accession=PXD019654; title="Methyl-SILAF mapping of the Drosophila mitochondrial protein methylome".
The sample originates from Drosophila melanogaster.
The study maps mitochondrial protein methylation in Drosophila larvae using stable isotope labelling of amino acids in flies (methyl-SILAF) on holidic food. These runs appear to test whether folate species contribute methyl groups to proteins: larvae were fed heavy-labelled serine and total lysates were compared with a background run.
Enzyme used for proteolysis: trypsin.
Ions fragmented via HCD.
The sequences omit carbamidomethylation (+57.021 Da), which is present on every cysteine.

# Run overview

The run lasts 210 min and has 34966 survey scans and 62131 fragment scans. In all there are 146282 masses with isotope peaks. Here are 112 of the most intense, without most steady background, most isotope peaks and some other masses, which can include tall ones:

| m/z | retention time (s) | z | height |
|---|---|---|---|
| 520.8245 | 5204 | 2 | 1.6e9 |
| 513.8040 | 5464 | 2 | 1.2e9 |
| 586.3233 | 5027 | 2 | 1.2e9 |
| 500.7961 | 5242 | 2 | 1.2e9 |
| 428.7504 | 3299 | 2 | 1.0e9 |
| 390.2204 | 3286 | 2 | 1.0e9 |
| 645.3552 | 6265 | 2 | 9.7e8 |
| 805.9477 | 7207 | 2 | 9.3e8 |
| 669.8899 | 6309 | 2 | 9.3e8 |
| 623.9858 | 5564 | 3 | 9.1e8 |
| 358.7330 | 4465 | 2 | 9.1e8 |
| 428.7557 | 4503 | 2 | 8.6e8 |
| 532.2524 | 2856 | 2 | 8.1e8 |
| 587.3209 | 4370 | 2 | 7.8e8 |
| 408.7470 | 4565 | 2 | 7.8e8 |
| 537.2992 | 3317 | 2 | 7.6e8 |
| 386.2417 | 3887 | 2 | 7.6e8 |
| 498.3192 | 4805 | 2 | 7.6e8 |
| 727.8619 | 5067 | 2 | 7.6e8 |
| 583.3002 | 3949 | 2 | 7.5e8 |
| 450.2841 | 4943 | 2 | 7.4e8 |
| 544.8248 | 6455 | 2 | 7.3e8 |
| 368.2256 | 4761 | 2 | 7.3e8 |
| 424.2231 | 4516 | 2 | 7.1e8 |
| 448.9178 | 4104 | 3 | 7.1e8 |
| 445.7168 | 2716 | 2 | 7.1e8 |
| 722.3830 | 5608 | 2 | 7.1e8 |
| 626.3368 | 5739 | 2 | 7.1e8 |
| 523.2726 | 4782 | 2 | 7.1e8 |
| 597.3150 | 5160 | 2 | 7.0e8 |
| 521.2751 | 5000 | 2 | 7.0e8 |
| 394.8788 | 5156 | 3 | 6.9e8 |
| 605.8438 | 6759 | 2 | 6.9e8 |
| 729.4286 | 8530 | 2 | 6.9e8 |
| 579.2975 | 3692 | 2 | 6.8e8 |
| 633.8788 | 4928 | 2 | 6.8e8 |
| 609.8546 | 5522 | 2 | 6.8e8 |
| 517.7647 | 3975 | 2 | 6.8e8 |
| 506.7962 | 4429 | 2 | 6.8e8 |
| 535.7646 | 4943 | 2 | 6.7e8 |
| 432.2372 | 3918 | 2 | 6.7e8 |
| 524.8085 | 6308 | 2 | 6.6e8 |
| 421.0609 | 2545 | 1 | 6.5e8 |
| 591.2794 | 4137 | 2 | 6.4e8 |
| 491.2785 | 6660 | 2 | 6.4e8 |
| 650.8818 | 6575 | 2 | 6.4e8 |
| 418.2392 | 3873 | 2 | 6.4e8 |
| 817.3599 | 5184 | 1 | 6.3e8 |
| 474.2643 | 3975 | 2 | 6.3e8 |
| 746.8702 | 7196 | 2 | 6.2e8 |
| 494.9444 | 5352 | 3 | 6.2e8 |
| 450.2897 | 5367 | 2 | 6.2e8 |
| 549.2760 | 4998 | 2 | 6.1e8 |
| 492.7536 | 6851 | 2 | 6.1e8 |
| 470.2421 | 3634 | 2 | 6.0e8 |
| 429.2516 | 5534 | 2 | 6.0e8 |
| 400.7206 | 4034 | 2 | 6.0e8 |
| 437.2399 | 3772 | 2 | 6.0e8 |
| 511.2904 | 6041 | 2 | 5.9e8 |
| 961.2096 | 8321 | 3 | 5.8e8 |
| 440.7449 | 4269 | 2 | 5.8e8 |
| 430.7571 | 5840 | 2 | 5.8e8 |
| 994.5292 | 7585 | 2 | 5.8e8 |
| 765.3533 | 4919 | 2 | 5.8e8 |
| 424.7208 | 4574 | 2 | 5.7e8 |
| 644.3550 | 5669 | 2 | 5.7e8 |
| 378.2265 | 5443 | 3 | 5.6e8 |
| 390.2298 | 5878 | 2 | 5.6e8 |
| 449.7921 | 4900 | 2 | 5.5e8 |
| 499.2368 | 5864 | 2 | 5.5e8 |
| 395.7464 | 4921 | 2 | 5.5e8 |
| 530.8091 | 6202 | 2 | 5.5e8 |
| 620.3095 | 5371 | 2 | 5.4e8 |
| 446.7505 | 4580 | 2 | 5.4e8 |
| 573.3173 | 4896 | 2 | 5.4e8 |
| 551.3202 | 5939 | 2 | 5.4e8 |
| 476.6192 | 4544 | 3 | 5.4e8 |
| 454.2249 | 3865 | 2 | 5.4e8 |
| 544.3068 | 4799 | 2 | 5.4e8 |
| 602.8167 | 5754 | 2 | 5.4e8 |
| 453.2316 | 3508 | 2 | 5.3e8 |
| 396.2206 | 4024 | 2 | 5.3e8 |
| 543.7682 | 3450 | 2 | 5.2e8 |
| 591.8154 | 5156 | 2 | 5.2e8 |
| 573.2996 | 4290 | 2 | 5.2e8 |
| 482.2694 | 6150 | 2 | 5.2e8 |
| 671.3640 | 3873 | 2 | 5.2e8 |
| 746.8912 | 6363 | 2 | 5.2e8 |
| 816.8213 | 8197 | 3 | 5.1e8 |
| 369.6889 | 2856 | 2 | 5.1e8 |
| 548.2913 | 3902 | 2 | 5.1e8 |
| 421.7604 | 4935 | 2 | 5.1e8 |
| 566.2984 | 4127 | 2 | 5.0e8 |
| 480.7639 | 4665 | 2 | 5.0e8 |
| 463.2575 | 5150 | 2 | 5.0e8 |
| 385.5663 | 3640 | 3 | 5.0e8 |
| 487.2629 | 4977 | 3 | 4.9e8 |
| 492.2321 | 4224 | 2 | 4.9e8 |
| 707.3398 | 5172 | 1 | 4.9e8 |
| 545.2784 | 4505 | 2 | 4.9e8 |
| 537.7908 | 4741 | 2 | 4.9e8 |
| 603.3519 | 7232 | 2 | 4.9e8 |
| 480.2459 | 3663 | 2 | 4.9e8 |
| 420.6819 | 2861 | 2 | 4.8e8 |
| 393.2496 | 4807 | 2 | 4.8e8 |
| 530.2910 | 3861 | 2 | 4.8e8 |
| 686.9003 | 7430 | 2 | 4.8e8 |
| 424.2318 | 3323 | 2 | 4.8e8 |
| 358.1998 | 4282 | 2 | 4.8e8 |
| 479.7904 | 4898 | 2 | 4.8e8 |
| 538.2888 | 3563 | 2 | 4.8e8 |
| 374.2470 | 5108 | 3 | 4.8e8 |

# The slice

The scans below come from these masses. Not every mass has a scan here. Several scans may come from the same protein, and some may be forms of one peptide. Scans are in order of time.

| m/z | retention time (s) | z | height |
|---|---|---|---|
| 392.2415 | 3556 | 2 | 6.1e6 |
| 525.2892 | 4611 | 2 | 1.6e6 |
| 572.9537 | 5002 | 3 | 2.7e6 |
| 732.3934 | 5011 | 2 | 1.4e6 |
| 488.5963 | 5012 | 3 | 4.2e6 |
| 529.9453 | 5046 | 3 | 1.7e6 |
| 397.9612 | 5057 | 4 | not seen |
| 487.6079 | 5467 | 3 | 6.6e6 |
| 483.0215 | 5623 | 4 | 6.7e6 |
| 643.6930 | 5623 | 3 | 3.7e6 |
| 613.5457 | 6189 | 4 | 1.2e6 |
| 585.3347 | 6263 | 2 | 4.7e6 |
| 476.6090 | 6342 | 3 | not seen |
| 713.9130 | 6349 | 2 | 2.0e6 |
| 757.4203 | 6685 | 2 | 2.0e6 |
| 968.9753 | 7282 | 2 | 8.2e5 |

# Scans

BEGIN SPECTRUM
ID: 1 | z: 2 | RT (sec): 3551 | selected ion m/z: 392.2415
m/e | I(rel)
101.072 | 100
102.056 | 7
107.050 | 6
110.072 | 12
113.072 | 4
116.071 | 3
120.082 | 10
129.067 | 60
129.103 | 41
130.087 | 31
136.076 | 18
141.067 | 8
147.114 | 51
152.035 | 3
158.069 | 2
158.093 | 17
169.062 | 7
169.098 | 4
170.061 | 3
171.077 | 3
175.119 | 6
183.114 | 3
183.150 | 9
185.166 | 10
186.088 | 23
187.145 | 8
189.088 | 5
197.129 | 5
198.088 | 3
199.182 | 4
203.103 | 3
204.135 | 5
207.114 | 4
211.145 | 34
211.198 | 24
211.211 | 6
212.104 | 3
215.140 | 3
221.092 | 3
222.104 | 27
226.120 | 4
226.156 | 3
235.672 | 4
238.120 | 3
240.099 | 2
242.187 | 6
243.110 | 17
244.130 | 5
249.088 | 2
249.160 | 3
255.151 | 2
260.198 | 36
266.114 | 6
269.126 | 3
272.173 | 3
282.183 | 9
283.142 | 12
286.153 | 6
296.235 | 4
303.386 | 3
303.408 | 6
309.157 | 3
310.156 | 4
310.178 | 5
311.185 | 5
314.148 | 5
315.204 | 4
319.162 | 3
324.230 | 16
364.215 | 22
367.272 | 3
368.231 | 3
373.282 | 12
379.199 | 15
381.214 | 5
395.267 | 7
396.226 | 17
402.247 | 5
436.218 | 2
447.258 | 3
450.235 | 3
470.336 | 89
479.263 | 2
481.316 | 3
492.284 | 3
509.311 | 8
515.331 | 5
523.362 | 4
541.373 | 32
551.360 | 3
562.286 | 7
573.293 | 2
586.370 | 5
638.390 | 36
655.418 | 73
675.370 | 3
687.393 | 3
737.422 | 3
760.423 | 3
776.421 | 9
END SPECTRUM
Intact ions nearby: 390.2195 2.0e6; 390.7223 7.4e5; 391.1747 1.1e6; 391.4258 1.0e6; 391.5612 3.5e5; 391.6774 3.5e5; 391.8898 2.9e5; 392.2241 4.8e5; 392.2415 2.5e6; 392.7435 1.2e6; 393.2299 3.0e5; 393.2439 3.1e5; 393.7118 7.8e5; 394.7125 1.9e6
Fragment assignments:
a2: 101.072
b2: 129.067
y1-H2O: 129.103
y1-NH3: 130.087
y1: 147.114
internal AP: 169.098
internal PL-CO: 183.150
internal PL: 211.145
y4 2+: 235.672
y2-H2O: 242.187
b3: 243.110
y2: 260.198
internal APL: 282.183
internal NAP: 283.142
a4: 286.153
b4: 314.148
internal PLI: 324.230
y3: 373.282
internal APLI: 395.267
internal NAPL: 396.226
y4: 470.336
y5: 541.373
y6-NH3: 638.390
y6: 655.418
Best candidate: GANAPLIK
P(correct): 99%
From: Imaginal disk growth factor 6 (Idgf6, Q23997)
Looks chimeric with: GQVITIDKDGK/3 at m/z 391.89, with b2 186.088, y2 204.135, y3 319.162, y4 447.258, y5 562.286, y6 675.370, y7 776.421

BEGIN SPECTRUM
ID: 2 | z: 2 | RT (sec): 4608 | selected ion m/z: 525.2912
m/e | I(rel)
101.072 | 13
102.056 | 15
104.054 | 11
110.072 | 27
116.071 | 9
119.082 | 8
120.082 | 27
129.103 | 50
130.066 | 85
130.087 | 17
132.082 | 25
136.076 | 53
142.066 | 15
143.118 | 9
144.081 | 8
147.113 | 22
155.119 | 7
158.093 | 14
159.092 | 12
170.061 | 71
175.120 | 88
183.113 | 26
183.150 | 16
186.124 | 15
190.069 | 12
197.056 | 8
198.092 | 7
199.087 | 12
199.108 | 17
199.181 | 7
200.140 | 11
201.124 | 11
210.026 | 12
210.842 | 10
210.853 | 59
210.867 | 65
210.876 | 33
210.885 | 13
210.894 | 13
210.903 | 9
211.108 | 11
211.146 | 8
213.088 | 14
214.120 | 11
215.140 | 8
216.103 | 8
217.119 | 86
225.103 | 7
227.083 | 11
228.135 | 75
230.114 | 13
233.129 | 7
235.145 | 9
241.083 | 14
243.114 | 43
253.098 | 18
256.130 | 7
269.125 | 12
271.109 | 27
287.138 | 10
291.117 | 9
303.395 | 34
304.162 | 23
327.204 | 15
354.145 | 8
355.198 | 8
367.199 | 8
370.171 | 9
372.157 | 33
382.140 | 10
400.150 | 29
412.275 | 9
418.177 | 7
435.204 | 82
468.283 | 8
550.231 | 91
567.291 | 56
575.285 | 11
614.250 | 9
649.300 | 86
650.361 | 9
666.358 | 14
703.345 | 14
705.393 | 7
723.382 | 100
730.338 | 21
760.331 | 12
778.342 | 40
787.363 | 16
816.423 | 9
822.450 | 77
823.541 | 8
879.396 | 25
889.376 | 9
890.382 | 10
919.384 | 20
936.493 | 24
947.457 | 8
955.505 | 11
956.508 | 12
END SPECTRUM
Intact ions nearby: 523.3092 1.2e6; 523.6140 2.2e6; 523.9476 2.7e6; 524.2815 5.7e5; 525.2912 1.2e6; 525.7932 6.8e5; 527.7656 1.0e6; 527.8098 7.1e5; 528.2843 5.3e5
Fragment assignments:
imm Y: 136.076
y1-NH3: 158.093
y1: 175.120
a2: 200.140
b2-NH3: 211.108
b2: 228.135
b3: 327.204
b4-NH3: 367.199
y5: 567.291
y6: 666.358
y7: 723.382
y8: 822.450
y9: 936.493
Best candidate: INVGVATYGR
P(correct): 99%
From: Imaginal disk growth factor 6 (Idgf6, Q23997)

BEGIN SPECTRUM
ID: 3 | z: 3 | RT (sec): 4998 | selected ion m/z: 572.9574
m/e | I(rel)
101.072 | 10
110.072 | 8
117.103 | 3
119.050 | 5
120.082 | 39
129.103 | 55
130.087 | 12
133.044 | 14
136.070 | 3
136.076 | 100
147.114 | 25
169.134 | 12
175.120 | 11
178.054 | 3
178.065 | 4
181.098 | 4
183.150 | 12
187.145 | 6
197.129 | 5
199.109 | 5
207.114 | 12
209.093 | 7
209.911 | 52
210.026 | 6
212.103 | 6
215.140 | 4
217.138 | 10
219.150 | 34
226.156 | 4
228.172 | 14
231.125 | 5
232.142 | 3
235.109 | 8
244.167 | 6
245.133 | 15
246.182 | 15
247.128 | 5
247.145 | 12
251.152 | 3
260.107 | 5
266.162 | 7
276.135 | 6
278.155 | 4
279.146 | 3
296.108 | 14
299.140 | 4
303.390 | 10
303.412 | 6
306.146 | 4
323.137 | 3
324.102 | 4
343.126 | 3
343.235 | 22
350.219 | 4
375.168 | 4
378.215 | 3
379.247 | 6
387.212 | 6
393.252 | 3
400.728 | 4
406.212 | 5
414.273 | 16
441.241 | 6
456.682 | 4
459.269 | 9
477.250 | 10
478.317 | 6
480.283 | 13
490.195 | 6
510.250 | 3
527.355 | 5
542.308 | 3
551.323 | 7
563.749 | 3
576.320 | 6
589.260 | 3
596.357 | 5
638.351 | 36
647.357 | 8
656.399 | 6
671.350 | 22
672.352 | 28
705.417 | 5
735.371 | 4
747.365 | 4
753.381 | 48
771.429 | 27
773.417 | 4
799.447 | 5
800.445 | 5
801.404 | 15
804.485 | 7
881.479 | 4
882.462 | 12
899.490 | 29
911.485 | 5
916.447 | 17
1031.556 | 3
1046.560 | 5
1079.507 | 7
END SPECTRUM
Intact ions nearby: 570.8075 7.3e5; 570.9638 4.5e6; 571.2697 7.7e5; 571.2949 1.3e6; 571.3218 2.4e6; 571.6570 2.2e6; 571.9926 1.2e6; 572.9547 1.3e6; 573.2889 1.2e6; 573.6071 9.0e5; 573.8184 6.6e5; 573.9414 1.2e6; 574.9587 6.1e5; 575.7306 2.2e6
Fragment assignments:
imm H: 110.072
imm F: 120.082
y1-H2O: 129.103
y1-NH3: 130.087
imm C(cam): 133.044
imm Y: 136.076
y1: 147.114
y3 2+: 197.129
y2-H2O: 228.172
y2: 246.182
b2: 266.162
internal ASF: 306.146
internal HLV: 350.219
b3: 379.247
y3: 393.252
b4: 478.317
y4: 480.283
internal HLVC: 510.250
y5: 551.323
b5: 638.351
y7-H2O: 735.371
y7: 753.381
a6: 773.417
b6: 801.404
y8: 916.447
b8: 1079.507
Best candidate: KHLVCYYDSASFVK
P(correct): 99%
From: Imaginal disk growth factor 6 (Idgf6, Q23997)
Looks chimeric with: VFQDEIAPVK/2 at m/z 573.32, with b2 247.145, y3 343.235, y4 414.273, y5 527.355, y6 656.399, y7 771.429, y8 899.490, y9 1046.560

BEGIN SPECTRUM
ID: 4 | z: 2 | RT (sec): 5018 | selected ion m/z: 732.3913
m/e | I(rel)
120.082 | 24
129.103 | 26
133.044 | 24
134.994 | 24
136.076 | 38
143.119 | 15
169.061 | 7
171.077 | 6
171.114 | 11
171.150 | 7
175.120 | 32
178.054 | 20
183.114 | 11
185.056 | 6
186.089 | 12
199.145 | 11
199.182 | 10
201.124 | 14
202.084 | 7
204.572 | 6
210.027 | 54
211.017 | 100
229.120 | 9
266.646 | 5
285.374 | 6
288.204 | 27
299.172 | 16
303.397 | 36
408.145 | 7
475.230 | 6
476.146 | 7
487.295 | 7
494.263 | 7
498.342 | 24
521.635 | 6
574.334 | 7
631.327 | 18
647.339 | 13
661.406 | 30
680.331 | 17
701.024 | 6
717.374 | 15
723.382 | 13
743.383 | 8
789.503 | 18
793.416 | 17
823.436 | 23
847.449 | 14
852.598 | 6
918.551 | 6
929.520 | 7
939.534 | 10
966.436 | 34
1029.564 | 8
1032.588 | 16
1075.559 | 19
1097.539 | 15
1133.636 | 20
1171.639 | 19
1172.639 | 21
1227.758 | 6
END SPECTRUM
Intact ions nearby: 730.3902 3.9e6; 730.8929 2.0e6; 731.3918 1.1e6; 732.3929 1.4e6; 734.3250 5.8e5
Fragment assignments:
imm C(cam): 133.044
imm Y: 136.076
a2: 143.119
b2: 171.114
y1: 175.120
y2: 288.204
internal YPIL: 487.295
y4: 498.342
y10 2+: 647.339
y5: 661.406
parent-H2O 2+: 723.382
y6: 789.503
y7: 918.551
b8: 966.436
y8: 1032.588
y9: 1133.636
Best candidate: GLCTNEKYPILR
P(correct): 99%
From: Imaginal disk growth factor 6 (Idgf6, Q23997)

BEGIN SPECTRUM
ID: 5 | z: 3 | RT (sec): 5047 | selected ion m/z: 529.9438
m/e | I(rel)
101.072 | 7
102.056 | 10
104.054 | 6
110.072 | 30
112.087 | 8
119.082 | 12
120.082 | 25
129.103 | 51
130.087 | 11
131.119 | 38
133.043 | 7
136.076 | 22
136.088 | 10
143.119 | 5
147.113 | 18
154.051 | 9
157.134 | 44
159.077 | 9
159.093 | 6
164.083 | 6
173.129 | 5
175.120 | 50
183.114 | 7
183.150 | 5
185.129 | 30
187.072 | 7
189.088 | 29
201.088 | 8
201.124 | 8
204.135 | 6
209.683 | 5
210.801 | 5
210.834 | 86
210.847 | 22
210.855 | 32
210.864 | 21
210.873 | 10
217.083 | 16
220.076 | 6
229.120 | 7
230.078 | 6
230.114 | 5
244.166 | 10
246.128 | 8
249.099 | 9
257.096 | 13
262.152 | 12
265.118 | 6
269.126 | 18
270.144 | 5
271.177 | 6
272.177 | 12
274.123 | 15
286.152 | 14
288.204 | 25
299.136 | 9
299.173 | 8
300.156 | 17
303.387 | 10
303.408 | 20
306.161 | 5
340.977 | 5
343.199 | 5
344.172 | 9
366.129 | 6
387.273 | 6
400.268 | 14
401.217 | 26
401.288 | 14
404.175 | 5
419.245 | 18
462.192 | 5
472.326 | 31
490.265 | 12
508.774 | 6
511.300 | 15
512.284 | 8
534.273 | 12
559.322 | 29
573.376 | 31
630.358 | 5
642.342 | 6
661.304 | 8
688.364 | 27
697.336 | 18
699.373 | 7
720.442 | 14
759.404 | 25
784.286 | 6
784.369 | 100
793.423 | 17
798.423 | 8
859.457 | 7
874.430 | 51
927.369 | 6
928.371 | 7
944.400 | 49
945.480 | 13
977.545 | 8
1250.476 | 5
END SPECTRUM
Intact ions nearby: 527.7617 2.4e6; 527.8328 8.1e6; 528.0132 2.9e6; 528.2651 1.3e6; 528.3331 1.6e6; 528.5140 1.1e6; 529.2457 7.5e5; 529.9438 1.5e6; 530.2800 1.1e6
Fragment assignments:
imm Q: 101.072
imm E: 102.056
imm H: 110.072
imm R-NH3: 112.087
imm F: 120.082
y1: 175.120
a2: 189.088
b2: 217.083
y2-NH3: 271.177
y2: 288.204
y3: 401.288
y4: 472.326
y5: 573.376
y6: 720.442
y8: 977.545
Best candidate: SEEHKEQFTALLR
P(correct): 99%
From: Imaginal disk growth factor 6 (Idgf6, Q23997)

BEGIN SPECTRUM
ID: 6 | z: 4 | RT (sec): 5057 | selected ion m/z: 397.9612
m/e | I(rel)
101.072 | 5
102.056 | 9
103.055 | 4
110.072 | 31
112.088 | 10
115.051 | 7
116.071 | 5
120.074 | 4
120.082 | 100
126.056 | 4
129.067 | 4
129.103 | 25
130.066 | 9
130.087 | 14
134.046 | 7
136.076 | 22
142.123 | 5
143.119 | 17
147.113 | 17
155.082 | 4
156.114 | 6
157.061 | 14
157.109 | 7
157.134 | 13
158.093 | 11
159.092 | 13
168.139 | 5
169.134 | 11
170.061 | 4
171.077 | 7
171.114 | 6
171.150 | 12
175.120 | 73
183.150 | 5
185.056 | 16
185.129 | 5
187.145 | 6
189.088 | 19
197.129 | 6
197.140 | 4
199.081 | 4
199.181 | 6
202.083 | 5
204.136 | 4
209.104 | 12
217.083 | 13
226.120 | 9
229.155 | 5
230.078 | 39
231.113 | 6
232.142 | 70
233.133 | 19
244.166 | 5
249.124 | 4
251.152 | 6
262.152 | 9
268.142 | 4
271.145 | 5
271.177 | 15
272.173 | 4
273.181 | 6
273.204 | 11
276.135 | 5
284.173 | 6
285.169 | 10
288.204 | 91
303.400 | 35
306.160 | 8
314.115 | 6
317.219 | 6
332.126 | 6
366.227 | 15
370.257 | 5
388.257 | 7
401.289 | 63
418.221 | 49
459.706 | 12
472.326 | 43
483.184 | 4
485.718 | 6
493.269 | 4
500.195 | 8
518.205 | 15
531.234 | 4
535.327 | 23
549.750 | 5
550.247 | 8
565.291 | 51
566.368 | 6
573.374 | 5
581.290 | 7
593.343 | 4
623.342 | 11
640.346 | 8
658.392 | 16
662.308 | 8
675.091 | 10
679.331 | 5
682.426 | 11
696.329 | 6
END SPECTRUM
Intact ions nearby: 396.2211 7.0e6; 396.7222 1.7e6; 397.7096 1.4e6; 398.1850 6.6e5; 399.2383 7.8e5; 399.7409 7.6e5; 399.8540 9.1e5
Fragment assignments:
imm Q: 101.072
imm E: 102.056
imm H: 110.072
imm R-NH3: 112.088
imm F: 120.082
y1-H2O: 157.109
y1-NH3: 158.093
y1: 175.120
a2: 189.088
b2: 217.083
y2-NH3: 271.177
y2: 288.204
y3: 401.289
y4: 472.326
b4: 483.184
b9-H2O 2+: 549.750
b9-H2O 2+ 13C: 550.247
y5: 573.374
Best candidate: SEEHKEQFTALLR at M+1
P(correct): 99%
From: Imaginal disk growth factor 6 (Idgf6, Q23997)

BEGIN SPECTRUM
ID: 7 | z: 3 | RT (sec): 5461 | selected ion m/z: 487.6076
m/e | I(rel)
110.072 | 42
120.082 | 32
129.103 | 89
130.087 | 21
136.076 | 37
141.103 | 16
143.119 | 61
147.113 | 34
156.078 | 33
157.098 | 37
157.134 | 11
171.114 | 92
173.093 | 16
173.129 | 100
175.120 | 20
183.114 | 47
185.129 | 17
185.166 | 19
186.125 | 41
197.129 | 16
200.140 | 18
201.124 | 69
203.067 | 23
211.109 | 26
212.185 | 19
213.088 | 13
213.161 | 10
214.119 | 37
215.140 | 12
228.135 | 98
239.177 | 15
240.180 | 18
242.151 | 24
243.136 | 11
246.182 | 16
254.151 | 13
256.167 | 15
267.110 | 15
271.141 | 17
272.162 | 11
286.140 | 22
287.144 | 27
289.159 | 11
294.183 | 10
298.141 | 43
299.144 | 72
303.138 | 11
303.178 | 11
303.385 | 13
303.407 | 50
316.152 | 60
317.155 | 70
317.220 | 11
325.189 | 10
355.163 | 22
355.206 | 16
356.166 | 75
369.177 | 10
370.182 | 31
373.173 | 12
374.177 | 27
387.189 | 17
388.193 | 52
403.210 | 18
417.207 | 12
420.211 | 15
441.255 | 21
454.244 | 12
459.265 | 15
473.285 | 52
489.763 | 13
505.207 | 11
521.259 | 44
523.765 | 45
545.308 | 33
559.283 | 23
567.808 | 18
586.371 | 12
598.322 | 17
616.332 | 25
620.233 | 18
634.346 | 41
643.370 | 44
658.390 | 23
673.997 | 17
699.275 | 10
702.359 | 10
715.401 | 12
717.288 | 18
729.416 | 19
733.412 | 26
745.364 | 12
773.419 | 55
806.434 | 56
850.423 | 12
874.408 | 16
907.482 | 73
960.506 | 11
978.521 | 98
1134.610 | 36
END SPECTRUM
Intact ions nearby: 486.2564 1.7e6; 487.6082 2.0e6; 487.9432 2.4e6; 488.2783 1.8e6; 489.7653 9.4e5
Relative to scan 2, the neutral mass is about 411.23 Da heavier. Recurring here: that scan's b2. Moved by the same mass: that scan's y5 to 978.521 (y8 here), y7 to 1134.610 (y10 here).
Fragment assignments:
y1-H2O: 129.103
y1-NH3: 130.087
imm Y: 136.076
y1: 147.113
a2: 200.140
b2-NH3: 211.109
b2: 228.135
internal VAT-H2O: 254.151
internal VGV: 256.167
internal NVG: 271.141
internal VAT: 272.162
y7 2+: 454.244
y8 2+: 489.763
y10 2+: 567.808
y5: 643.370
y6: 806.434
y7: 907.482
y8-H2O: 960.506
y8: 978.521
y10: 1134.610
Best candidate: INVGVATYGRPWK
P(correct): 99%
From: Imaginal disk growth factor 6 (Idgf6, Q23997)
Looks chimeric with: DKTISAIVLTGSEK/3 at m/z 487.95, with y4 420.211, y5 521.259, b6 616.332, y6 634.346, b7 729.416, y7 733.412

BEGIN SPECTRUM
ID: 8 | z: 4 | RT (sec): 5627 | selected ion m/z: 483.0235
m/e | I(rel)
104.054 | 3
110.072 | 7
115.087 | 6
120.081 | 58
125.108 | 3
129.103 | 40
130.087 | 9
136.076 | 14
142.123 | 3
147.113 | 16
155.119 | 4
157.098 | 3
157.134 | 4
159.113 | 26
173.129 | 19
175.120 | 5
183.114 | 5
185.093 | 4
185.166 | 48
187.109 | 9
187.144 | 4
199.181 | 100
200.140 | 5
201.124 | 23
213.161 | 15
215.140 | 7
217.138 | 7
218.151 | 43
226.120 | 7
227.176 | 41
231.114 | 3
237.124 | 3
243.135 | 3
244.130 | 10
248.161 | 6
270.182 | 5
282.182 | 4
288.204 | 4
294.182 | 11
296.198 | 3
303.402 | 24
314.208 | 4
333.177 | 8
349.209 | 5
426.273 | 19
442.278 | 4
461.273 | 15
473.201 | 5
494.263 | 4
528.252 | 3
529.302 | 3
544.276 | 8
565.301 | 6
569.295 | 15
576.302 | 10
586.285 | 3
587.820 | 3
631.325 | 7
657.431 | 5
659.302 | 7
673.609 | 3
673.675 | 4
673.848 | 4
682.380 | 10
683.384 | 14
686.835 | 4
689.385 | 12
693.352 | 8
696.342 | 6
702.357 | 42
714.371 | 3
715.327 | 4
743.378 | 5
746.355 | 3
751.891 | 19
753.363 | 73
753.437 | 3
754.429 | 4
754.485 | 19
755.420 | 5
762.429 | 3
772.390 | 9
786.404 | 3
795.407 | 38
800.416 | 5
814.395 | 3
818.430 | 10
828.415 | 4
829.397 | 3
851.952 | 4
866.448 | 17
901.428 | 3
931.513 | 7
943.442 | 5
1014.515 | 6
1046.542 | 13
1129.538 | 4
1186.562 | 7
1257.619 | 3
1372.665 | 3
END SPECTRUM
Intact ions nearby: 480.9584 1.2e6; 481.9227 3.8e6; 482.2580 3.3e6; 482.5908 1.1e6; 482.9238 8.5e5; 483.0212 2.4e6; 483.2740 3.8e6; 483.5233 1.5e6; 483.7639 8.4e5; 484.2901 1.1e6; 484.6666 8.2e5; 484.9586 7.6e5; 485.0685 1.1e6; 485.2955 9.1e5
Fragment assignments:
y1-H2O: 129.103
y1-NH3: 130.087
y1: 147.113
a2: 199.181
y2-H2O: 200.140
y2-NH3: 201.124
y2: 218.151
internal SVG-H2O: 226.120
b2: 227.176
internal SVG: 244.130
internal LLS-H2O: 296.198
internal LLS: 314.208
y3: 333.177
y4: 461.273
y5: 576.302
y10 2+: 587.820
y12 2+: 673.848
y6: 689.385
y13-H2O 2+: 693.352
y13 2+: 702.357
y14-NH3 2+: 743.378
y14 2+: 751.891
y15-H2O 2+: 786.404
y15 2+: 795.407
y7-H2O: 800.416
y7: 818.430
y16 2+: 851.952
y8: 931.513
y9: 1046.542
Best candidate: ILLSVGGDKDIELDKDAK
P(correct): 99%
From: Imaginal disk growth factor 6 (Idgf6, Q23997)
Looks chimeric with: LTTNNFALGYTTK/3 at m/z 481.92, with b2 215.140, y2 248.161, y3 349.209, b5 544.276, y5 569.295, y6 682.380

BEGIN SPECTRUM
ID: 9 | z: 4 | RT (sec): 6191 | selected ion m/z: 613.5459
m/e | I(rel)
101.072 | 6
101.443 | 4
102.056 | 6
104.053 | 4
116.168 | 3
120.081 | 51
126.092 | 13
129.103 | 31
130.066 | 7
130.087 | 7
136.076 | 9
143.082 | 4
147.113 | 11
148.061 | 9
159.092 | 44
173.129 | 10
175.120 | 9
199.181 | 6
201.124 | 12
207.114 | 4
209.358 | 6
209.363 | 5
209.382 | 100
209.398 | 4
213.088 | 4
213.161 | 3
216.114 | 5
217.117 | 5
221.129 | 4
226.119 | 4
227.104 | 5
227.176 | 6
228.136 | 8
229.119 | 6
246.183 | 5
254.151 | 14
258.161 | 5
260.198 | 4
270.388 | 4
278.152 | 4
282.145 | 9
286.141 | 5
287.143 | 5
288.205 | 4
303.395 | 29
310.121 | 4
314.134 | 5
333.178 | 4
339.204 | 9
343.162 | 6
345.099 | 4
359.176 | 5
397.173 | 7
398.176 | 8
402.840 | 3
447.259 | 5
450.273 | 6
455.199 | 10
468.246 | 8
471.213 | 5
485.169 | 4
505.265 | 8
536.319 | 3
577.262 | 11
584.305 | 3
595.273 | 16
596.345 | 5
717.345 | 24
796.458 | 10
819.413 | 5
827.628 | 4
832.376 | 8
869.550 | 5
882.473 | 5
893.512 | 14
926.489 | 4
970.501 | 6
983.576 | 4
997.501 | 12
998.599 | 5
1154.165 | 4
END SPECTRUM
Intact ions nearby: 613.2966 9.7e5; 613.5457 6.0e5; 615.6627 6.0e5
Fragment assignments:
imm E: 102.056
imm F: 120.081
y1-H2O: 129.103
y1-NH3: 130.087
b2: 143.082
y1: 147.113
imm W: 159.092
internal PDT: 314.134
y3: 333.178
y7 2+: 359.176
y5: 505.265
y7: 717.345
y8: 832.376
b10: 970.501
Best candidate: AADKKGDNGIWVSFEDPDTAADK at M+1
P(correct): 90%
From: Imaginal disk growth factor 6 (Idgf6, Q23997)

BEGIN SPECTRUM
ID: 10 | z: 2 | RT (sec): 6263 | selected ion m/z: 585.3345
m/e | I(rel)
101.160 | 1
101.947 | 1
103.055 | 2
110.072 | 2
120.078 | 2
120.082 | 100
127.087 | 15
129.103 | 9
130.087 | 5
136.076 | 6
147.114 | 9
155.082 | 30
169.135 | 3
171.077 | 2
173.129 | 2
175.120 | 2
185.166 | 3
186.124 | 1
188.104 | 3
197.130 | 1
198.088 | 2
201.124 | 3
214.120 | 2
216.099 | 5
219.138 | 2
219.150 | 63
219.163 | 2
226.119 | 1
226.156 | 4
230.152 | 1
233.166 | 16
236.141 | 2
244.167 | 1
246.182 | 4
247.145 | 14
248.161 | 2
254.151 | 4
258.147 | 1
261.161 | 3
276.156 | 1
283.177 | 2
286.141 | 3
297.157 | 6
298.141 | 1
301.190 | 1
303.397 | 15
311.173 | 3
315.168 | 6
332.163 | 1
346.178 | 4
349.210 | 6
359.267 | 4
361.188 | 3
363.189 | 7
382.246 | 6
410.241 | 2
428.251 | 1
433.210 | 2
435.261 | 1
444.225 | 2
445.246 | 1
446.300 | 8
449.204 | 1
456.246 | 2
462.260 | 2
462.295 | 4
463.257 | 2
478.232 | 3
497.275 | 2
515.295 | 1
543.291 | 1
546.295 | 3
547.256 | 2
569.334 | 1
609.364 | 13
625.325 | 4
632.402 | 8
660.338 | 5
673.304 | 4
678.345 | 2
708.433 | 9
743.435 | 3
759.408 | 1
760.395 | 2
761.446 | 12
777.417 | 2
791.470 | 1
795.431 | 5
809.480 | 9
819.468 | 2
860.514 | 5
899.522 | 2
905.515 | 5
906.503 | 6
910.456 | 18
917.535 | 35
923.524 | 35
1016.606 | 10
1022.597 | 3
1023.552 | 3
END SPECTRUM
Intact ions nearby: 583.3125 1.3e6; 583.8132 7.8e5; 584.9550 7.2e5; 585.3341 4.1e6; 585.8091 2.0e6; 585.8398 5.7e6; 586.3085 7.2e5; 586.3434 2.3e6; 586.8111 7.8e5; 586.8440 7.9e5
Fragment assignments:
imm F: 120.082
y1-H2O: 129.103
y1-NH3: 130.087
imm Y: 136.076
y1: 147.114
internal TV-CO: 173.129
internal VN-CO: 186.124
internal NT-CO: 188.104
internal NT-H2O: 198.088
internal TV: 201.124
internal VN: 214.120
internal NT: 216.099
a2: 219.150
y2: 246.182
b2: 247.145
internal VNT-H2O: 297.157
internal VNT: 315.168
y3: 359.267
b3: 361.188
b4-H2O: 444.225
y4: 446.300
internal VYSL: 463.257
internal NTVY: 478.232
b5-H2O: 543.291
y5: 609.364
y6: 708.433
y7-H2O: 791.470
y7: 809.480
y8-H2O: 905.515
y8-NH3: 906.503
y8: 923.524
y9: 1022.597
b9: 1023.552
Best candidate: FVNTVYSLVK
P(correct): 99%
From: Imaginal disk growth factor 6 (Idgf6, Q23997)

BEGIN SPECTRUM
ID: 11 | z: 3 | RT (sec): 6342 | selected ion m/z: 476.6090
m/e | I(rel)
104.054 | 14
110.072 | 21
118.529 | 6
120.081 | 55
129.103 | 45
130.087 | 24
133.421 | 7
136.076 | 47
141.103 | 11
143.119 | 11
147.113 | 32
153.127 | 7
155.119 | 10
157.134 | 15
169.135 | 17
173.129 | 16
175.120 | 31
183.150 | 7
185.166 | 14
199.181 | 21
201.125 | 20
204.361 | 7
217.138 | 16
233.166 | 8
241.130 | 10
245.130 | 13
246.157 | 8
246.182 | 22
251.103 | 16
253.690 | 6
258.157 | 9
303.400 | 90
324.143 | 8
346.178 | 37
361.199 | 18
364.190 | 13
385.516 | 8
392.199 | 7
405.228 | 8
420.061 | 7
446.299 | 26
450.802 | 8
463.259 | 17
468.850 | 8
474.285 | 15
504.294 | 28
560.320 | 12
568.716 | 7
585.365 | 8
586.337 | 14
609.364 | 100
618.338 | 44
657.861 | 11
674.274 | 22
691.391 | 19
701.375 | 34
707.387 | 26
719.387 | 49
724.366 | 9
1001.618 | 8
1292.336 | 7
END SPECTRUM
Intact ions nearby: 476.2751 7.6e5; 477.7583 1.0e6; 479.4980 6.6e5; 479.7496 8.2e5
Fragment assignments:
imm F: 120.081
y1-H2O: 129.103
y1-NH3: 130.087
imm Y: 136.076
y1: 147.113
internal TV-CO: 173.129
internal TV: 201.125
b2-NH3: 241.130
y2: 246.182
internal YS: 251.103
b2: 258.157
internal TVY-H2O: 346.178
internal TVY: 364.190
b3: 405.228
y4: 446.299
internal VYSL: 463.259
b4: 504.294
y5: 609.364
b5: 618.338
a6: 691.391
b6-H2O: 701.375
b6: 719.387
Best candidate: TRFVNTVYSLVK at M+1
P(correct): 99%
From: Imaginal disk growth factor 6 (Idgf6, Q23997)

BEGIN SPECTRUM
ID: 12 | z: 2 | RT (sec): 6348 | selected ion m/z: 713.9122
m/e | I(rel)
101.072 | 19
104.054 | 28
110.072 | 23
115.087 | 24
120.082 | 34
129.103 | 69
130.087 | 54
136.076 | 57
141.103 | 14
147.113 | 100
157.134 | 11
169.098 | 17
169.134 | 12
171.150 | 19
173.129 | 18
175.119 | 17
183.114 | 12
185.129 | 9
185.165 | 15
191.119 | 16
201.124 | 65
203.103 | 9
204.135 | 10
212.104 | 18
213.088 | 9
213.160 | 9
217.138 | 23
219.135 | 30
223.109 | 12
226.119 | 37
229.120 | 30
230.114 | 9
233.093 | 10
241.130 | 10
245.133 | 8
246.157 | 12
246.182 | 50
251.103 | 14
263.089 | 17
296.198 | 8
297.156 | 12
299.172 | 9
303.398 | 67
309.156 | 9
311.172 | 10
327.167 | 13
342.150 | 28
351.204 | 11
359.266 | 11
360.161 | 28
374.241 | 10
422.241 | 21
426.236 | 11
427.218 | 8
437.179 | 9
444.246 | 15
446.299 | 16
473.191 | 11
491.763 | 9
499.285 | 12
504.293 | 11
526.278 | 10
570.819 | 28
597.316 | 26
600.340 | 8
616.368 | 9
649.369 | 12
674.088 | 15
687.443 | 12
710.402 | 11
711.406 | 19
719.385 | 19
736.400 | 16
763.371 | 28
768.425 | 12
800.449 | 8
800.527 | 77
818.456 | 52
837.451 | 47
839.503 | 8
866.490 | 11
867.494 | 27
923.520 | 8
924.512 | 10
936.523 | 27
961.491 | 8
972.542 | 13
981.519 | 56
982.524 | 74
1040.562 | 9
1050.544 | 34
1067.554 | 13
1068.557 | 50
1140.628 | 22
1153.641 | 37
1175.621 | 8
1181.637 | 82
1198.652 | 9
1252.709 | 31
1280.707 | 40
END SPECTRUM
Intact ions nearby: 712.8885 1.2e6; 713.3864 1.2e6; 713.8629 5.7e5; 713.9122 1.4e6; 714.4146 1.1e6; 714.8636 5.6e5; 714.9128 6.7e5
Relative to scan 10, this peptide measures about 257.16 Da heavier. Recurring here: scan 10's y1, y2, y3, y4 and y8. Shifted by that mass: scan 10's b2 to 504.293 (b4 here), b9 to 1280.707 (b11 here).
Fragment assignments:
imm F: 120.082
y1-H2O: 129.103
y1-NH3: 130.087
imm Y: 136.076
y1: 147.113
b2-NH3: 241.130
y2: 246.182
y3: 359.266
y4: 446.299
b4: 504.293
b6: 719.385
b7-H2O: 800.449
b7: 818.456
y8: 923.520
b8: 981.519
a9: 1040.562
b9-H2O: 1050.544
b9: 1068.557
a10: 1153.641
b10: 1181.637
a11: 1252.709
b11: 1280.707
Best candidate: TRFVNTVYSLVK
P(correct): 99%
From: Imaginal disk growth factor 6 (Idgf6, Q23997)

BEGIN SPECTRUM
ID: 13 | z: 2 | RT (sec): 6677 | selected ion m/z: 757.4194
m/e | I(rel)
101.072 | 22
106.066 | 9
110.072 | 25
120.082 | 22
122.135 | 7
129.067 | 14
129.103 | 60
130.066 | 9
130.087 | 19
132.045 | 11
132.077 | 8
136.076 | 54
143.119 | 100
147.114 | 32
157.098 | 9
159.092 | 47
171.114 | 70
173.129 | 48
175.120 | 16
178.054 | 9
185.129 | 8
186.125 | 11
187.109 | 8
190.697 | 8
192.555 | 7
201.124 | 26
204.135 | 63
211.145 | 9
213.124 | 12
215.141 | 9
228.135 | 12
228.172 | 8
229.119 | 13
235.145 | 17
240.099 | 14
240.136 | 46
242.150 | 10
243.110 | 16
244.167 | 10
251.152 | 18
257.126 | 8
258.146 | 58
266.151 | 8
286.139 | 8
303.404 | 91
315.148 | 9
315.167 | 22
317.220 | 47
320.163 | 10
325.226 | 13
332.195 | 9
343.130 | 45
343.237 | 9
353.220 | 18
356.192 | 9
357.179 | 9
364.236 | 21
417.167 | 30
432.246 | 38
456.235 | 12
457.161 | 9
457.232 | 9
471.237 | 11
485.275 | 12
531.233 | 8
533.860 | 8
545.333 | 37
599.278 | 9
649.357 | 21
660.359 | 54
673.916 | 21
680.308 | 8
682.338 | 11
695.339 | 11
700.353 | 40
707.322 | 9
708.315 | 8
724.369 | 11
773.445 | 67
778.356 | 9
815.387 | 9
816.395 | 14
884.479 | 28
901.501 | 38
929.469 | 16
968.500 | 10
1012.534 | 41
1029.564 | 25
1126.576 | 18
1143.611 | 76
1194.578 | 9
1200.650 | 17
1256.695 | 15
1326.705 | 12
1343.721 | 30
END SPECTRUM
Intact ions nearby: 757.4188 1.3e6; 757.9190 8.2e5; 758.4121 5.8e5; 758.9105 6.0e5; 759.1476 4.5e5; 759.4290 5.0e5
Fragment assignments:
imm Q: 101.072
y1-H2O: 129.103
y1-NH3: 130.087
a2: 143.119
y1: 147.114
b2: 171.114
internal SL-CO: 173.129
y2-H2O: 186.125
y2-NH3: 187.109
internal SL: 201.124
y2: 204.135
internal LN: 228.135
internal LD: 229.119
b3-H2O: 240.136
internal QL: 242.150
internal NQ: 243.110
internal QQ: 257.126
b3: 258.146
internal DLG: 286.139
internal SLN: 315.167
y3: 317.220
b4-H2O: 353.220
internal LNQ: 356.192
internal QLD: 357.179
y4: 432.246
internal LDLD: 457.232
b5: 485.275
y5: 545.333
y6: 660.359
b7-NH3: 724.369
y7: 773.445
y8-NH3: 884.479
y8: 901.501
y9-NH3: 1012.534
y9: 1029.564
y10-NH3: 1126.576
y10: 1143.611
y11: 1256.695
y12-NH3: 1326.705
y12: 1343.721
Best candidate: AVSLNQQLDLDLGK
P(correct): 99%
From: Imaginal disk growth factor 6 (Idgf6, Q23997)

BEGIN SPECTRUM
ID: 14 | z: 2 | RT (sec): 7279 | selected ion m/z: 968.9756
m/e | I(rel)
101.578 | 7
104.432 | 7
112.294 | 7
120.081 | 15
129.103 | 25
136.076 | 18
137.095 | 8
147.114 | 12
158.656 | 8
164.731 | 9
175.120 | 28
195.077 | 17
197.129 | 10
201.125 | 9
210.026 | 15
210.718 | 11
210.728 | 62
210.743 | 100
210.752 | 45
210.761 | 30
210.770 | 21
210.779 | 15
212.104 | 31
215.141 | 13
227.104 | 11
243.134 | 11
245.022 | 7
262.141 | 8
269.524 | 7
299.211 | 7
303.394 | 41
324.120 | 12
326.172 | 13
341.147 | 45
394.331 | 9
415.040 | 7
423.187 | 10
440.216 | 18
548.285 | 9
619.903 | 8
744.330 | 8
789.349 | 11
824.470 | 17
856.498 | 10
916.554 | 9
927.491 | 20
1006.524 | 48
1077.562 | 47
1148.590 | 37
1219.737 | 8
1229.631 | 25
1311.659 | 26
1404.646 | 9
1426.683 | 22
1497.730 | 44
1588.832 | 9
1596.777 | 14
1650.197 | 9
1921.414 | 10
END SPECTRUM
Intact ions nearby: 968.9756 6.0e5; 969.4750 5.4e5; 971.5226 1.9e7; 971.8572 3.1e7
Fragment assignments:
imm Y: 136.076
y1: 175.120
b2-NH3: 195.077
b2: 212.104
b3-NH3: 324.120
internal PEV: 326.172
b3: 341.147
b4-NH3: 423.187
b4: 440.216
b7: 789.349
y8: 1006.524
y9: 1077.562
y10: 1148.590
y11: 1311.659
y12: 1426.683
y13: 1497.730
Best candidate: NPEVADYAAPIYELSER
P(correct): 99%
From: Imaginal disk growth factor 6 (Idgf6, Q23997)

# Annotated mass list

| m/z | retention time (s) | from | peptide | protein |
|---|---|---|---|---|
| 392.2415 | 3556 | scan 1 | GANAPLIK | Idgf6 |
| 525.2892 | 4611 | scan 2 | INVGVATYGR | Idgf6 |
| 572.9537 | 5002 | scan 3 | KHLVCYYDSASFVK | Idgf6 |
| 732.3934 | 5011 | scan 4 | GLCTNEKYPILR | Idgf6 |
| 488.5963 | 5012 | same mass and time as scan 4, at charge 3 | GLCTNEKYPILR | Idgf6 |
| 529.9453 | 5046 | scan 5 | SEEHKEQFTALLR | Idgf6 |
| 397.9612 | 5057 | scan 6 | SEEHKEQFTALLR at M+1 | Idgf6 |
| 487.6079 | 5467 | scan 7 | INVGVATYGRPWK | Idgf6 |
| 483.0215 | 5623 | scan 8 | ILLSVGGDKDIELDKDAK | Idgf6 |
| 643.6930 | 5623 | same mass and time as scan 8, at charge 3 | ILLSVGGDKDIELDKDAK | Idgf6 |
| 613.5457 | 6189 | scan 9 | AADKKGDNGIWVSFEDPDTAADK at M+1 | Idgf6 |
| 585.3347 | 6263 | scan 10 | FVNTVYSLVK | Idgf6 |
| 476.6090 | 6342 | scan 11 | TRFVNTVYSLVK at M+1 | Idgf6 |
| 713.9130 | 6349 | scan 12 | TRFVNTVYSLVK | Idgf6 |
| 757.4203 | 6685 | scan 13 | AVSLNQQLDLDLGK | Idgf6 |
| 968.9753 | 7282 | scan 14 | NPEVADYAAPIYELSER | Idgf6 |

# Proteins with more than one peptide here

- Scans 1, 2, 3, 4, 5, 6, 7, 8, 9, 10, 11, 12, 13 and 14: 12 peptides of Imaginal disk growth factor 6 (Idgf6, Q23997). These scans cover residues 29-42, 77-90, 108-125, 142-153, 199-211, 263-279, 302-314, 365-372, 387-409 and 433-444 of its 452 residues.